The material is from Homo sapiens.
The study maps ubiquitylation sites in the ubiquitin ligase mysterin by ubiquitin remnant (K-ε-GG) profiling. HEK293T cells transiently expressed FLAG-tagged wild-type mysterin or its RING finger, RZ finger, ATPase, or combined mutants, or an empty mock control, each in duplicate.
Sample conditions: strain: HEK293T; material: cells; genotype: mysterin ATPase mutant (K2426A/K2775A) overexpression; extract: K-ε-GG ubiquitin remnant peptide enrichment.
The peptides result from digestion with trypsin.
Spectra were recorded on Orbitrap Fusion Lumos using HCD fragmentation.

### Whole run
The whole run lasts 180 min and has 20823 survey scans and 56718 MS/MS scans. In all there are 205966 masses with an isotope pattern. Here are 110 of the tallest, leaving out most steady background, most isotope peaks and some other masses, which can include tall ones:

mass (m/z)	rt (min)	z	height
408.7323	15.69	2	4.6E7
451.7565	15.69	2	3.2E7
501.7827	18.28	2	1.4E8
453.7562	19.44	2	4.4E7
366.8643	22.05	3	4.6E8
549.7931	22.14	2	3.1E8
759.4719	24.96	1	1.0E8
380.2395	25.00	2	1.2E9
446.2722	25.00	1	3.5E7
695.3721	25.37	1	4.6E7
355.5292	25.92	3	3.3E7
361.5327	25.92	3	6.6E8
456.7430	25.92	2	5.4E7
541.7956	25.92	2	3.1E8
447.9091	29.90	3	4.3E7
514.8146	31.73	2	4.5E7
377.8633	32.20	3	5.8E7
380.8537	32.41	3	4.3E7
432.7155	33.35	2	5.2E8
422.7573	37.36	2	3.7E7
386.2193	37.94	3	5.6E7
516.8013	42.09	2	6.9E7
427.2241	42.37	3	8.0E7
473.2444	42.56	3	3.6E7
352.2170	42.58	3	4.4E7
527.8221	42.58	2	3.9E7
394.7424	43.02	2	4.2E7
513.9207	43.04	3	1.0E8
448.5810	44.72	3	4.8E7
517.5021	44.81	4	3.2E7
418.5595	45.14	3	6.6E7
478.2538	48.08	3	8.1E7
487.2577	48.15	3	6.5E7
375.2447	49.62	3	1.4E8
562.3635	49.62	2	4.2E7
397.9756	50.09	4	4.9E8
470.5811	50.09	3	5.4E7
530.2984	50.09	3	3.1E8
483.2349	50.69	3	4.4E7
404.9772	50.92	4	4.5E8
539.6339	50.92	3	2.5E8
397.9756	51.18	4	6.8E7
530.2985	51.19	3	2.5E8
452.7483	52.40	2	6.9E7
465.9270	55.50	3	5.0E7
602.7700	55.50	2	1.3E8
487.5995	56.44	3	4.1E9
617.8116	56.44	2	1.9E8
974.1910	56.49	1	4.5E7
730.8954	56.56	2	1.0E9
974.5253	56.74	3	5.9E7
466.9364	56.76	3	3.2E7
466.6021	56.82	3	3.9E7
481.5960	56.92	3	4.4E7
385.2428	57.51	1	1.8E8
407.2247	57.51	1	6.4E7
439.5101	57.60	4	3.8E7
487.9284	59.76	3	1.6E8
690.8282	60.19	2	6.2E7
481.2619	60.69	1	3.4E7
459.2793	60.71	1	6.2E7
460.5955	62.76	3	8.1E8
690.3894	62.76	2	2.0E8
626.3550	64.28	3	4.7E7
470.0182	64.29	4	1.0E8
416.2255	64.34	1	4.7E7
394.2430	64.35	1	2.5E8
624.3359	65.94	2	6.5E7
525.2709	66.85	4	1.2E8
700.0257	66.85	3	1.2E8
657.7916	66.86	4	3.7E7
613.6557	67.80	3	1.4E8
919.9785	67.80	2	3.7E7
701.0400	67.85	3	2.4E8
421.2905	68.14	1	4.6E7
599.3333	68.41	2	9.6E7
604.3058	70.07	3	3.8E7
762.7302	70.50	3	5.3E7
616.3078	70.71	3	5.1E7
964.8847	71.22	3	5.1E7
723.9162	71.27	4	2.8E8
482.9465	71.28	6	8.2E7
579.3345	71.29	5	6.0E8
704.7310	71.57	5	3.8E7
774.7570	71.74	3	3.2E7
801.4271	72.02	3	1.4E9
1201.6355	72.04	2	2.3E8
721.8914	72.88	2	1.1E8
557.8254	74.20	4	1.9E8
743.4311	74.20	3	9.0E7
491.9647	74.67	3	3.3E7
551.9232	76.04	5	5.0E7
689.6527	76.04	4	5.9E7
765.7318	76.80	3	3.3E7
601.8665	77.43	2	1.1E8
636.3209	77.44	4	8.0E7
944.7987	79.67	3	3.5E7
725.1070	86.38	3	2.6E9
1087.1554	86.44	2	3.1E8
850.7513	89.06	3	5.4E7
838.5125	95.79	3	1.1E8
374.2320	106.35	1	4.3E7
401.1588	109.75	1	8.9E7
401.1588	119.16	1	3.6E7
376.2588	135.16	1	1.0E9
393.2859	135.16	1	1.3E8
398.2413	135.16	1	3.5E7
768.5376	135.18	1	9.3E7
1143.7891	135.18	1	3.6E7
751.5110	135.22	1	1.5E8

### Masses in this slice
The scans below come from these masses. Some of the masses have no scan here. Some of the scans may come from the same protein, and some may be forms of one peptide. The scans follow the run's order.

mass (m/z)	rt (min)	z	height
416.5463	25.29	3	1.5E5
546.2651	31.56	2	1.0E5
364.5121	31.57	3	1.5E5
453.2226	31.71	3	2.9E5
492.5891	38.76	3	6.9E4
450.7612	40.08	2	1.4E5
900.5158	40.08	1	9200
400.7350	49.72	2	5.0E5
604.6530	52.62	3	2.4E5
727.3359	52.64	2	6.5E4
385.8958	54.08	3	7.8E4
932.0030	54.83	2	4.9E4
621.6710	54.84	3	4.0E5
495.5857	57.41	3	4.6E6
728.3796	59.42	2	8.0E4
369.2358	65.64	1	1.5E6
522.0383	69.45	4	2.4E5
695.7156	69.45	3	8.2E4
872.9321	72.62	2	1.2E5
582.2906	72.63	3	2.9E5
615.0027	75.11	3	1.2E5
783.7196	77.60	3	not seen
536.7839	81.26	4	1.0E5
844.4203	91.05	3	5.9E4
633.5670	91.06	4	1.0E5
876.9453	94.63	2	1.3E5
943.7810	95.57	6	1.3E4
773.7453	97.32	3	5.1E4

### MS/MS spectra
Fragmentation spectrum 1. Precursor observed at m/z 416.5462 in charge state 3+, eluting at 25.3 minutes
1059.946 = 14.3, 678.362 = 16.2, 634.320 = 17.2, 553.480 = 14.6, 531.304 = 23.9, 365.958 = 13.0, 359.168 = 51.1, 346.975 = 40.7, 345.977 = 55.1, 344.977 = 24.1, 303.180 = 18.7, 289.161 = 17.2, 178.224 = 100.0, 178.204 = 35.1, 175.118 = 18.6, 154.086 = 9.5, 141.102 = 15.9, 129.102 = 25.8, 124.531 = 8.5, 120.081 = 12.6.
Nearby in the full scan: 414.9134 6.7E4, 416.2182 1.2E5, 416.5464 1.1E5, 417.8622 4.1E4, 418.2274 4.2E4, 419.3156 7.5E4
Best hit: RSDPNFK(gg)NR
P(correct): 99%
Not ruled out: nothing close
Source protein: Mitochondrial import receptor subunit TOM20 homolog (TOMM20, Q15388)
Ions assigned: {"120.08": "imm. F", "175.12": "y1+", "289.16": "y2+", "359.17": "b3+", "531.30": "y3+", "678.36": "y4+"}

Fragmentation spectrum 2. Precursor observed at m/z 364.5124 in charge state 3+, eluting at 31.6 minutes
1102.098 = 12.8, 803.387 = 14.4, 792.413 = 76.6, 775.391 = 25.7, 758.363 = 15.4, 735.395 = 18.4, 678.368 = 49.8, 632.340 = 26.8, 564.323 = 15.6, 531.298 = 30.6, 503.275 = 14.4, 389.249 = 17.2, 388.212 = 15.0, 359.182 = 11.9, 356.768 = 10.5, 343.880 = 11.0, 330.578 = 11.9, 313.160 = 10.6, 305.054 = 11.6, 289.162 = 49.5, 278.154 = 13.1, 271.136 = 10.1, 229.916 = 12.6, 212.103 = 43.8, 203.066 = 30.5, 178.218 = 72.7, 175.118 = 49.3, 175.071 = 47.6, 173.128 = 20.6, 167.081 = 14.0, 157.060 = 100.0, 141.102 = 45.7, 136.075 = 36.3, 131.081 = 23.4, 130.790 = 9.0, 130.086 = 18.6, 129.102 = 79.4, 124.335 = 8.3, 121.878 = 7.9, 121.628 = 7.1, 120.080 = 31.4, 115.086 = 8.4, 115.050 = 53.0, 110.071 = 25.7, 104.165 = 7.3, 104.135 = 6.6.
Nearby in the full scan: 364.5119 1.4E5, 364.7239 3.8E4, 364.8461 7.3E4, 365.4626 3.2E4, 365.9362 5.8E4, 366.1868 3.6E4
Relative to scan 1, the neutral mass is about 156.10 Da lighter. The peaks in common include that scan's y1+, y2+, y3+ and y4+. Moved by the same mass: that scan's b3+ to 203.07 (b2+ here).
Best hit: SDPNFK(gg)NR
P(correct): 99%
Not ruled out: nothing close
Source protein: Mitochondrial import receptor subunit TOM20 homolog (TOMM20, Q15388)
Ions assigned: {"120.08": "imm. F", "175.07": "a2+", "175.12": "y1+", "203.07": "b2+", "289.16": "y2+", "531.30": "y3+", "678.37": "y4+", "775.39": "y5-NH3+", "792.41": "y5+"}

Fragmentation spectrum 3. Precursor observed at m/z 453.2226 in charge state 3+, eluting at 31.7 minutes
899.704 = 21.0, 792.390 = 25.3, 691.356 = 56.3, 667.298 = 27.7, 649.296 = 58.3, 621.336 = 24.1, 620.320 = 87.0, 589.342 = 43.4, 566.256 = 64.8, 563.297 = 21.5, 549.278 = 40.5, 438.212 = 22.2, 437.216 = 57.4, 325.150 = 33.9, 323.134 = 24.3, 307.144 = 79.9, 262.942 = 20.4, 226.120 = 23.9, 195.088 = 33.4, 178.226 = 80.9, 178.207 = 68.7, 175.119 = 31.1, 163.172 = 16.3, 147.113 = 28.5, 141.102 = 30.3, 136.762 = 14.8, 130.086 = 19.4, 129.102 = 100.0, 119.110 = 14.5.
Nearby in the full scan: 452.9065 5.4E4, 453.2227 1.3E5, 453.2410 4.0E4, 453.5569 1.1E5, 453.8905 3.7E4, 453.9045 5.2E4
Best hit: HGLEETAAK(gg)C(cam)K
P(correct): 99%
Not ruled out: nothing close
Source protein: Estradiol 17-beta-dehydrogenase 11 (HSD17B11, Q8NBQ5)
Ions assigned: {"129.10": "y1-H2O+", "130.09": "y1-NH3+", "147.11": "y1+", "195.09": "b2+", "307.14": "y2+", "325.15": "b6-H2O++", "437.22": "b4+", "549.28": "y3+", "566.26": "b5+", "620.32": "y4+", "649.30": "b6-H2O+", "667.30": "b6+", "691.36": "y5+", "792.39": "y6+"}

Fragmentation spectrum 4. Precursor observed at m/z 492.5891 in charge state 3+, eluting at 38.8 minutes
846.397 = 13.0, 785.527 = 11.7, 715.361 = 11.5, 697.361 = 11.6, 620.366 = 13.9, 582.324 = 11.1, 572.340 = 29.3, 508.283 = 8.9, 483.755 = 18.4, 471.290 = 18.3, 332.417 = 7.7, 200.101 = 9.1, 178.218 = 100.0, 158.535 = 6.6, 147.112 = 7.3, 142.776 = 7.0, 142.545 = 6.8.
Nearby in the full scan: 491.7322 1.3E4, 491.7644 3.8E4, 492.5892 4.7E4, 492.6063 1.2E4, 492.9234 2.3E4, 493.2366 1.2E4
Best hit: GEM(ox)K(gg)GSAITGPVAK
P(correct): 60%
Not ruled out: nothing close
Source protein: Large ribosomal subunit protein uL14 (RPL23, P62829), if the peptide is right
Ions assigned: {"147.11": "y1+", "471.29": "y5+", "572.34": "y6+"}

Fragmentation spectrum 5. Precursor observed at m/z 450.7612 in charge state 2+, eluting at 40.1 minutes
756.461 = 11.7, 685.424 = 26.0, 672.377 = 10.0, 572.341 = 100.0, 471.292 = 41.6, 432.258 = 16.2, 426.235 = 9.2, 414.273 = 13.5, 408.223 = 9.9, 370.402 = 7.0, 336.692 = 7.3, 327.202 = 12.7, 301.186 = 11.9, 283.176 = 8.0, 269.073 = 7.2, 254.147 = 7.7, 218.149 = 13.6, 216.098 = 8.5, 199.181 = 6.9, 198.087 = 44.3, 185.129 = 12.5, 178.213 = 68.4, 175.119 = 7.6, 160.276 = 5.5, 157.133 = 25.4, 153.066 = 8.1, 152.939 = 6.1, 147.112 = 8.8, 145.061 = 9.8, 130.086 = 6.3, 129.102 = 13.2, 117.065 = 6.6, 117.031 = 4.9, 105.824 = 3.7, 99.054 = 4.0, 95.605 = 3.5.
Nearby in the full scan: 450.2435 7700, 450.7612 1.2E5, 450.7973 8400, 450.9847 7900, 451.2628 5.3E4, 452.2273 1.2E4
Best hit: GSAITGPVAK
P(correct): 99%
Not ruled out: nothing close
Source protein: Large ribosomal subunit protein uL14 (RPL23, P62829)
Ions assigned: {"117.07": "a2+", "129.10": "y1-H2O+", "130.09": "y1-NH3+", "145.06": "b2+", "147.11": "y1+", "157.13": "int AI-CO", "185.13": "int AI", "198.09": "b3-H2O+", "216.10": "b3+", "218.15": "y2+", "254.15": "int GPV", "414.27": "y4+", "471.29": "y5+", "572.34": "y6+", "685.42": "y7+", "756.46": "y8+"}

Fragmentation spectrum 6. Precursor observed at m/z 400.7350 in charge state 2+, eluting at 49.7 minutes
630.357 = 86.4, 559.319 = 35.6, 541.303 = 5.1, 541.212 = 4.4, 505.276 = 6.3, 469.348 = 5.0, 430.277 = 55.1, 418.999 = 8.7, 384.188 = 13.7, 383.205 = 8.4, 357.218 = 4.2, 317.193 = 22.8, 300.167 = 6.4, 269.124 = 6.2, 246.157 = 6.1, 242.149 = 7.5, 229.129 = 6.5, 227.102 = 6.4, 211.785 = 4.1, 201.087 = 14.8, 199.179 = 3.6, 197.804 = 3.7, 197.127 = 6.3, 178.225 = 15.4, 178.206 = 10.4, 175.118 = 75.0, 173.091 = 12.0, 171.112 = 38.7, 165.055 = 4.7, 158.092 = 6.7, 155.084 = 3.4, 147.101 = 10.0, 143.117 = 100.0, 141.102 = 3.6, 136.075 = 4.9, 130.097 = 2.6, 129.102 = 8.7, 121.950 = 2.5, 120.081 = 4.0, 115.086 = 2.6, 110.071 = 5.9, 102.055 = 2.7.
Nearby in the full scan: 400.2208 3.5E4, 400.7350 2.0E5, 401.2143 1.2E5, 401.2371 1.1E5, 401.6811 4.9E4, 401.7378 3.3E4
Best hit: GLAELAAR
P(correct): 99%
Not ruled out: nothing close
Source protein: COP9 signalosome complex subunit 1 (GPS1, Q13098)
Ions assigned: {"102.06": "imm. E", "143.12": "a2+", "158.09": "y1-NH3+", "171.11": "b2+", "173.09": "int AE-CO", "175.12": "y1+", "201.09": "int AE", "229.13": "y2-NH3+", "242.15": "b3+", "246.16": "y2+", "300.17": "y3-NH3+", "317.19": "y3+", "430.28": "y4+", "559.32": "y5+", "630.36": "y6+"}

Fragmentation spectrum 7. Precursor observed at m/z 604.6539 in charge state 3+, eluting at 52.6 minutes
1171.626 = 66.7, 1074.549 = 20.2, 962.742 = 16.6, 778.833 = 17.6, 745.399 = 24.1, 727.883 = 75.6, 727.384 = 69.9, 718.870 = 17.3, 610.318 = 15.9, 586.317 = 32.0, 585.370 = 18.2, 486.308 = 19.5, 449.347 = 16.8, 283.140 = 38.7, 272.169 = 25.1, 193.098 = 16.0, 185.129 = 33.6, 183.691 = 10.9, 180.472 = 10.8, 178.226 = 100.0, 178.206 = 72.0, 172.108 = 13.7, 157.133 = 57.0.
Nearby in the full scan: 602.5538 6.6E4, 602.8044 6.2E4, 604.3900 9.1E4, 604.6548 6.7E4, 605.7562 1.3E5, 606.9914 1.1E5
Best hit: ALSSPGQPSK(gg)C(cam)VTIPR
P(correct): 90%
Not ruled out: nothing close
Source protein: Mothers against decapentaplegic homolog 5 (SMAD5, Q99717)
Ions assigned: {"157.13": "a2+", "185.13": "b2+", "272.17": "y2+", "283.14": "int PGQ", "486.31": "y4+", "585.37": "y5+", "586.32": "y9++", "718.87": "y12-NH3++", "727.38": "y12++", "727.88": "y12++ isotope", "745.40": "y6+", "1171.63": "y9+"}

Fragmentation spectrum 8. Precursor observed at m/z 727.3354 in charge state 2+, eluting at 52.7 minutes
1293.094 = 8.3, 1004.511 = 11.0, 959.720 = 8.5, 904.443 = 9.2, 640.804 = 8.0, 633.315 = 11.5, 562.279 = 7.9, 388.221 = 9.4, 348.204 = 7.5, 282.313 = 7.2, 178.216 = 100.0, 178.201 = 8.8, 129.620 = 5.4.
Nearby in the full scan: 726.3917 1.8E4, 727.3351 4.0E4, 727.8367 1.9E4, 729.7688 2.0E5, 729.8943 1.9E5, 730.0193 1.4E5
Best hit: (ac)-MFEEK(gg)ASSPSGK
P(correct): 90%
Not ruled out: nothing close
Source protein: Threonine--tRNA ligase 1, cytoplasmic (TARS1, P26639)
Ions assigned: {"388.22": "y4+", "562.28": "y6+", "633.32": "y7+", "640.80": "y11++"}

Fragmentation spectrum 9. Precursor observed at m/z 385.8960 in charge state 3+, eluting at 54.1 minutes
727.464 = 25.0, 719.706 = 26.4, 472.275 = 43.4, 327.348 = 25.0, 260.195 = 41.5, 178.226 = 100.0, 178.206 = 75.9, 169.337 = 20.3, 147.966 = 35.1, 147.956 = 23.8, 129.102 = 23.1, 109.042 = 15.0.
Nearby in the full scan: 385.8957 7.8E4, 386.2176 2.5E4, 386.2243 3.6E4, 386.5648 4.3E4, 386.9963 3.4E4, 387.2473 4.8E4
Best hit: AGLSK(gg)LPDLK
P(correct): 60%
Not ruled out: nothing close
Source protein: Mitochondrial import receptor subunit TOM20 homolog (TOMM20, Q15388), if the peptide is right
Ions assigned: {"129.10": "y1-H2O+", "260.20": "y2+", "472.28": "y4+"}

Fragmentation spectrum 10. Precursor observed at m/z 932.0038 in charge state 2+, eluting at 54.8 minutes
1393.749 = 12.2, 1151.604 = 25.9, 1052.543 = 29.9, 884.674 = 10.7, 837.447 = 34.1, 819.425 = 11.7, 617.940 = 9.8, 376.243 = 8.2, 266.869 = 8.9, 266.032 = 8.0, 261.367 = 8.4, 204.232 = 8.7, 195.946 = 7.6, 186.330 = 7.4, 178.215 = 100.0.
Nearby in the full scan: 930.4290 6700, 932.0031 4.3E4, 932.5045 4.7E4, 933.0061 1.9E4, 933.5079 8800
Best hit: ILNEK(gg)VNTPTTTVYR
P(correct): 90%
Not ruled out: nothing close
Source protein: Threonine--tRNA ligase 1, cytoplasmic (TARS1, P26639)
Ions assigned: {"819.43": "y7-H2O+", "837.45": "y7+", "1052.54": "y9+", "1151.60": "y10+", "1393.75": "y11+"}

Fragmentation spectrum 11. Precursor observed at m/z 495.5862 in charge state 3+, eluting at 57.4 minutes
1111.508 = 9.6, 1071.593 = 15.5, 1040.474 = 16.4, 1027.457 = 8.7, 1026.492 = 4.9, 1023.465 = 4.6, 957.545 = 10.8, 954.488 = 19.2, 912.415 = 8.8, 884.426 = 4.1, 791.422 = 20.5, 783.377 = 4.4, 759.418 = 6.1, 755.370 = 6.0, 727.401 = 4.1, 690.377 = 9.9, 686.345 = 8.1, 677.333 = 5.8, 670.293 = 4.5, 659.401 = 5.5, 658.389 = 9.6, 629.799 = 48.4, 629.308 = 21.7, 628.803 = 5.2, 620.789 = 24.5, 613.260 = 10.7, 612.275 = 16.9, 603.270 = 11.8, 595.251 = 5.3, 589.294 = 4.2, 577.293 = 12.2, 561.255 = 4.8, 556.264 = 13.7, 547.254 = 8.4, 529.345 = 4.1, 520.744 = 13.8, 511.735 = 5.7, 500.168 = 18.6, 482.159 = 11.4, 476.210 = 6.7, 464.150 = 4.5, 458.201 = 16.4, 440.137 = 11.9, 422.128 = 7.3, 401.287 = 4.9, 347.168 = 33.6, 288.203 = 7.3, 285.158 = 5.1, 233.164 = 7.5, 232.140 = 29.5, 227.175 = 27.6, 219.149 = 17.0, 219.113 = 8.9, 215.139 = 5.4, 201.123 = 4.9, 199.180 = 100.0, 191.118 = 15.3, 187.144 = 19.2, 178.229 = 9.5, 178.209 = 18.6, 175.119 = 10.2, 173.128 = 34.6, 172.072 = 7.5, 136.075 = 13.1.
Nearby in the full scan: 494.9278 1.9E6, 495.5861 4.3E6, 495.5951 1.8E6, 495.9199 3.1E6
Best hit: no reliable match

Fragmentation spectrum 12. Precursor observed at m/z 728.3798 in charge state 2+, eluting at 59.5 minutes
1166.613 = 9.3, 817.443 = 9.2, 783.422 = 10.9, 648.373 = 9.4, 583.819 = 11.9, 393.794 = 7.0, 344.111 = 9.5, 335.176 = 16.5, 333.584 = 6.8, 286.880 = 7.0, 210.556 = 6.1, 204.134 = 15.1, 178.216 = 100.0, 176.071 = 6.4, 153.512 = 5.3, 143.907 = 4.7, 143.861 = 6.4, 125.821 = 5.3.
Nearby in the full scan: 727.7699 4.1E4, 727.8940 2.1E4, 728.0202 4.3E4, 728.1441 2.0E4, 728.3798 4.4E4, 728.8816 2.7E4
Best hit: STTFEK(gg)SLLMGK
P(correct): 90%
Not ruled out: nothing close
Source protein: COP9 signalosome complex subunit 1 (GPS1, Q13098)
Ions assigned: {"204.13": "y2+", "335.18": "y3+", "583.82": "y9++", "648.37": "y6+", "1166.61": "y9+"}

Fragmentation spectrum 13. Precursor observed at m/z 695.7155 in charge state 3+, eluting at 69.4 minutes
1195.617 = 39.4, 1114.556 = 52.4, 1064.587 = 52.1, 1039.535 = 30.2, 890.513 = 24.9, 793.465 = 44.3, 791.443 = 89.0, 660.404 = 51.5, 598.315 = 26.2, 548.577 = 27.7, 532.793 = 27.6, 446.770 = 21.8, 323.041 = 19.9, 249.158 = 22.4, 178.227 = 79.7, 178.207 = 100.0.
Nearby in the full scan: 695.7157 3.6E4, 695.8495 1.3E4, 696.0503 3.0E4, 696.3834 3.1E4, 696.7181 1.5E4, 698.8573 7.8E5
Best hit: LNRLPAAGVGDMVMATVK(gg)K
P(correct): 85%
Not ruled out: LNRLPAAGVGDMVMATVKK(gg), 5%
Source protein: Large ribosomal subunit protein uL14 (RPL23, P62829)
Ions assigned (top candidate): {"446.77": "b9++", "532.79": "b11++", "598.32": "b12++", "660.40": "y5+", "791.44": "y6+", "793.47": "b8+", "890.51": "y7+", "1064.59": "b11+", "1195.62": "b12+"}

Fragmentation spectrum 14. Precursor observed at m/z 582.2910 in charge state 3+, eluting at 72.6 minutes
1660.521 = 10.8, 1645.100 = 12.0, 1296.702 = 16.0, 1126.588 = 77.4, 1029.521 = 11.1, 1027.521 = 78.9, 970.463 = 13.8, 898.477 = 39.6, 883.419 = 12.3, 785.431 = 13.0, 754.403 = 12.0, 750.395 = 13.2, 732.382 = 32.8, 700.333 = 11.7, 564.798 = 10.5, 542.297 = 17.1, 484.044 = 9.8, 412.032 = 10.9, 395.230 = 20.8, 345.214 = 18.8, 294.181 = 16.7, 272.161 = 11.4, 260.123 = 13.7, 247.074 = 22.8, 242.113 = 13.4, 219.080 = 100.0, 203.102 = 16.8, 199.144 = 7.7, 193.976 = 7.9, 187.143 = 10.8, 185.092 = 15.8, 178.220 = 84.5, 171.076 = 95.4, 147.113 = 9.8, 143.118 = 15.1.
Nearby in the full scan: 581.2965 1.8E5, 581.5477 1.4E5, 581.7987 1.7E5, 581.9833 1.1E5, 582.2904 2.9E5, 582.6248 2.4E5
Best hit: DMTTGIVENK(gg)FTFK
P(correct): 99%
Not ruled out: nothing close
Source protein: Guanine nucleotide-binding protein G(z) subunit alpha (GNAZ, P19086)
Ions assigned: {"147.11": "y1+", "185.09": "int TT-H2O", "203.10": "int TT", "219.08": "a2+", "242.11": "int TTG-H2O", "247.07": "b2+", "260.12": "int TTG", "272.16": "int TGI", "294.18": "y2+", "395.23": "y3+", "542.30": "y4+", "700.33": "b7-H2O+", "898.48": "y6+", "1027.52": "y7+", "1126.59": "y8+", "1296.70": "y10+"}

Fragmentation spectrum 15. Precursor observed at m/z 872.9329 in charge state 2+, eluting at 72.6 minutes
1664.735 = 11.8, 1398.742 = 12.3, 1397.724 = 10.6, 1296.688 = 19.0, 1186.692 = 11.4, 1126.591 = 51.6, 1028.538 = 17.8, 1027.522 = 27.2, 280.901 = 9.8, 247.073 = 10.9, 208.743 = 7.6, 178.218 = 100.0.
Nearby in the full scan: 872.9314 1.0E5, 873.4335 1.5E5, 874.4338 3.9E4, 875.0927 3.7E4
Same neutral mass as scan 14, in a different charge state and at about the same time. Recurring here: scan 14's b2+, y7+, y8+ and y10+.
Best hit: DMTTGIVENK(gg)FTFK
P(correct): 80%
Not ruled out: DMTTGIVENKFTFK(gg), 10%
Source protein: Guanine nucleotide-binding protein G(z) subunit alpha (GNAZ, P19086)
Ions assigned (top candidate): {"247.07": "b2+", "1027.52": "y7+", "1126.59": "y8+", "1296.69": "y10+", "1397.72": "y11+"}

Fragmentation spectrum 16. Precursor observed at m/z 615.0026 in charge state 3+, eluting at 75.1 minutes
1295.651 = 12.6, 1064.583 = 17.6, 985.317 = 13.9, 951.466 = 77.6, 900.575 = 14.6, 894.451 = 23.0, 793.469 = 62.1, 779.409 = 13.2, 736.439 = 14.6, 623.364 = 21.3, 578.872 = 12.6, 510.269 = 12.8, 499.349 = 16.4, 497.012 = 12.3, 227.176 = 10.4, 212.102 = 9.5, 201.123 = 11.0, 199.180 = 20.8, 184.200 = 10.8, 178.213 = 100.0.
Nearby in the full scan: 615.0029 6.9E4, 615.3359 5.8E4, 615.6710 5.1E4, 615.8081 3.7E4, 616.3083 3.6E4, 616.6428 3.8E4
Best hit: LNRLPAAGVGDMVMATVK
P(correct): 90%
Not ruled out: nothing close
Source protein: Large ribosomal subunit protein uL14 (RPL23, P62829)
Ions assigned: {"201.12": "y4-NH3++", "736.44": "b7+", "779.41": "y7+", "793.47": "b8+", "894.45": "y8+", "951.47": "y9+", "1064.58": "b11+"}

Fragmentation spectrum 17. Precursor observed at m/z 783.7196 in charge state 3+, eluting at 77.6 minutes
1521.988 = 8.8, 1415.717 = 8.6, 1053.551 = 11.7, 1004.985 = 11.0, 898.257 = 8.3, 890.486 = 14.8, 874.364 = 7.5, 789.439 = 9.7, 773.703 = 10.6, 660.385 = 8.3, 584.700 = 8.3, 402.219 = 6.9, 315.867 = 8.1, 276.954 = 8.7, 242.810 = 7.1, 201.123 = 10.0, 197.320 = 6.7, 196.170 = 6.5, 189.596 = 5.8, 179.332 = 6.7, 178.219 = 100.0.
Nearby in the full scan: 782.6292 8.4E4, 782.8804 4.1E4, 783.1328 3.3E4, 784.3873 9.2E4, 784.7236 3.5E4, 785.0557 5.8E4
Best hit: EVLK(gg)EHEWMYTEALESLK
P(correct): 60%
Not ruled out: nothing close
Source protein: SWI/SNF-related matrix-associated actin-dependent regulator of chromatin subfamily A containing DEAD/H box 1 (SMARCAD1, Q9H4L7), if the peptide is right
Ions assigned: {"201.12": "a2+", "660.39": "y6+", "789.44": "y7+", "890.49": "y8+", "1053.55": "y9+"}

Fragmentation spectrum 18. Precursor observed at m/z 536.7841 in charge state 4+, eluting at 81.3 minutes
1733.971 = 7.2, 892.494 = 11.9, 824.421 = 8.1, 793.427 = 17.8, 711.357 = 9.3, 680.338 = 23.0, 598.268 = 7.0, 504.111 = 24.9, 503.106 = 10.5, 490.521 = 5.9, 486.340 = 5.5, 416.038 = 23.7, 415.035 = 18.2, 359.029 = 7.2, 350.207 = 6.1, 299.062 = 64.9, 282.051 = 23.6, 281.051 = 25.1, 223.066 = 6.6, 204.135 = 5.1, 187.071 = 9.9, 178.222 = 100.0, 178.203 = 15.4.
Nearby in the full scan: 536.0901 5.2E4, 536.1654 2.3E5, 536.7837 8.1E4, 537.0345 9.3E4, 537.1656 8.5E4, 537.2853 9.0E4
Best hit: ADPSHFELLK(gg)VLGQGSFGK
P(correct): 90%
Not ruled out: nothing close
Source protein: Ribosomal protein S6 kinase alpha-1 (RPS6KA1, Q15418)
Ions assigned: {"187.07": "b2+", "204.14": "y2+", "680.34": "y7+", "793.43": "y8+", "892.49": "y9+"}

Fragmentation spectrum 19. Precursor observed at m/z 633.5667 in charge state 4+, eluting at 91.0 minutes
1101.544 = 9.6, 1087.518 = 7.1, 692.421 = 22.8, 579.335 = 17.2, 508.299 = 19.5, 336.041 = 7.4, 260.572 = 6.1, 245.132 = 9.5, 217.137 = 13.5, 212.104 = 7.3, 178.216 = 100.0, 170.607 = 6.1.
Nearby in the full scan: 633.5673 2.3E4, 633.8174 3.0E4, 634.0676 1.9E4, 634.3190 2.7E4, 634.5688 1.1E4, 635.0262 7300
Best hit: MLDEMK(gg)DNLLLDMYLAPHVR
P(correct): 90%
Not ruled out: nothing close
Source protein: COP9 signalosome complex subunit 1 (GPS1, Q13098)
Ions assigned: {"217.14": "a2+", "245.13": "b2+", "508.30": "y4+", "579.34": "y5+", "692.42": "y6+", "1101.54": "y9+"}

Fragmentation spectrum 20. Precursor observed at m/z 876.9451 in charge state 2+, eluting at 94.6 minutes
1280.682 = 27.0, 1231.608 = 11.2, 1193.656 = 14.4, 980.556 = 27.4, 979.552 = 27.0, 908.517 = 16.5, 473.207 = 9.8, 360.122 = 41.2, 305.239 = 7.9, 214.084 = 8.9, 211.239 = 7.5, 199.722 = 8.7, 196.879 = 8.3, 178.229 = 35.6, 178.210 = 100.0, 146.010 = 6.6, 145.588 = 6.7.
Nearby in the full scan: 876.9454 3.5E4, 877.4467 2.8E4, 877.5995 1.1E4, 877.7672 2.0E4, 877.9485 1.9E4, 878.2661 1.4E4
Best hit: (ac)-MEGLSDVASFATK(gg)LK
P(correct): 85%
Not ruled out: nothing close
Source protein: StAR-related lipid transfer protein 4 (STARD4, Q96DR4)
Ions assigned: {"360.12": "b3+", "473.21": "b4+", "908.52": "y7+", "979.55": "y8+", "980.56": "y8+ isotope", "1193.66": "y10+", "1280.68": "y11+"}

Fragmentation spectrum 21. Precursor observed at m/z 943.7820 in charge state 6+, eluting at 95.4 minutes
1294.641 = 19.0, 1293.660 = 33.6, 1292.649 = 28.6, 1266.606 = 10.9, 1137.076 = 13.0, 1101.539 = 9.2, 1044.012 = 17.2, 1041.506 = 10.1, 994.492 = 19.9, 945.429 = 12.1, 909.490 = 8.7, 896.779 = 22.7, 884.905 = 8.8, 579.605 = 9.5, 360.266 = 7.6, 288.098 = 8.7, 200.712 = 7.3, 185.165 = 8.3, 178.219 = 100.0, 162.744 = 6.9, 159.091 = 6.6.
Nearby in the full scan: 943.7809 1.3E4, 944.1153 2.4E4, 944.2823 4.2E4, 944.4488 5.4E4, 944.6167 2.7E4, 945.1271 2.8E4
Best hit: unknown

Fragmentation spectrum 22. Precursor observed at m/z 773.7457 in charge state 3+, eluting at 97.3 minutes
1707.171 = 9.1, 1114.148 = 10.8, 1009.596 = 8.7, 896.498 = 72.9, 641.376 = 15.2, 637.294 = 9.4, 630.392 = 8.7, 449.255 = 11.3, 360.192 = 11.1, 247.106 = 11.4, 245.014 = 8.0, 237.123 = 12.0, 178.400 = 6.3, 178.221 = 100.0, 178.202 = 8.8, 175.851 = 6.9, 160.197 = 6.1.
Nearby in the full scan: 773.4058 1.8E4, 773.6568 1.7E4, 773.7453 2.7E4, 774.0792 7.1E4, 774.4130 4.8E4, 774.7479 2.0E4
Best hit: YTIMVLFANQEIPASPFHIK
P(correct): 60%
Not ruled out: nothing close
Source protein: Filamin-C (FLNC, Q14315), if the peptide is right
Ions assigned: {"237.12": "a2+", "247.11": "b2-H2O+", "360.19": "b3-H2O+", "641.38": "y5+", "896.50": "y8+", "1009.60": "y9+"}

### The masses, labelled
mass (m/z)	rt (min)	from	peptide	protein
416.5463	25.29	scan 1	RSDPNFK(gg)NR	TOMM20
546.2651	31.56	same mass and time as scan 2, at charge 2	SDPNFK(gg)NR	TOMM20
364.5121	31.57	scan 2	SDPNFK(gg)NR	TOMM20
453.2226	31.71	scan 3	HGLEETAAK(gg)C(cam)K	HSD17B11
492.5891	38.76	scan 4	GEM(ox)K(gg)GSAITGPVAK (uncertain)	RPL23, if the peptide is right
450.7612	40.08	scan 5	GSAITGPVAK	RPL23
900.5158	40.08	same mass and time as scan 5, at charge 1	GSAITGPVAK	RPL23
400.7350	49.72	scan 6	GLAELAAR	GPS1
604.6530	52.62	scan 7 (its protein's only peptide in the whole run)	ALSSPGQPSK(gg)C(cam)VTIPR	SMAD5 (rests on one peptide)
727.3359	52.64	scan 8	(ac)-MFEEK(gg)ASSPSGK	TARS1
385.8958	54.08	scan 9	AGLSK(gg)LPDLK (uncertain)	TOMM20, if the peptide is right
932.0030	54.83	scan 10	ILNEK(gg)VNTPTTTVYR	TARS1
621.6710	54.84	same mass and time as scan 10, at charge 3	ILNEK(gg)VNTPTTTVYR	TARS1
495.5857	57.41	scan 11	unknown	-
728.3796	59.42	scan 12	STTFEK(gg)SLLMGK	GPS1
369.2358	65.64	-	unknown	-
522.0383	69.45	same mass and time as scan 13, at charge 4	LNRLPAAGVGDMVMATVK(gg)K (site uncertain)	RPL23
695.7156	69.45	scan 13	LNRLPAAGVGDMVMATVK(gg)K (site uncertain)	RPL23
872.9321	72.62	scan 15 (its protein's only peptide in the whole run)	DMTTGIVENK(gg)FTFK (site uncertain)	GNAZ (rests on one peptide)
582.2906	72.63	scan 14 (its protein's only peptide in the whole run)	DMTTGIVENK(gg)FTFK	GNAZ (rests on one peptide)
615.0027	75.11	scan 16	LNRLPAAGVGDMVMATVK	RPL23
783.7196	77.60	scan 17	EVLK(gg)EHEWMYTEALESLK (uncertain)	SMARCAD1, if the peptide is right
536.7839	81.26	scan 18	ADPSHFELLK(gg)VLGQGSFGK	RPS6KA1
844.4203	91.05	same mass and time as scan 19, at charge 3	MLDEMK(gg)DNLLLDMYLAPHVR	GPS1
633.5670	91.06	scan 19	MLDEMK(gg)DNLLLDMYLAPHVR	GPS1
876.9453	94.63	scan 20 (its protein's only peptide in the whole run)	(ac)-MEGLSDVASFATK(gg)LK	STARD4 (rests on one peptide)
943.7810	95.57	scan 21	unknown	-
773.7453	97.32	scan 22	YTIMVLFANQEIPASPFHIK (uncertain)	FLNC, if the peptide is right

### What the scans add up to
- Scans 1 and 2: 2 peptides of Mitochondrial import receptor subunit TOM20 homolog (TOMM20, Q15388). These scans cover residues 29-37 of its 145 residues. Scan 9 may belong here too.
- Scans 5, 13 and 16: 3 peptides of Large ribosomal subunit protein uL14 (RPL23, P62829). These scans cover residues 49-67 and 114-123 of its 140 residues. Scan 4 may belong here too.
- Scans 6, 12 and 19: 3 peptides of COP9 signalosome complex subunit 1 (GPS1, Q13098). These scans cover residues 254-261, 344-363 and 433-444 of its 491 residues.
- Scans 8 and 10: 2 peptides of Threonine--tRNA ligase 1, cytoplasmic (TARS1, P26639). These scans cover residues 1-12 and 239-253 of its 723 residues.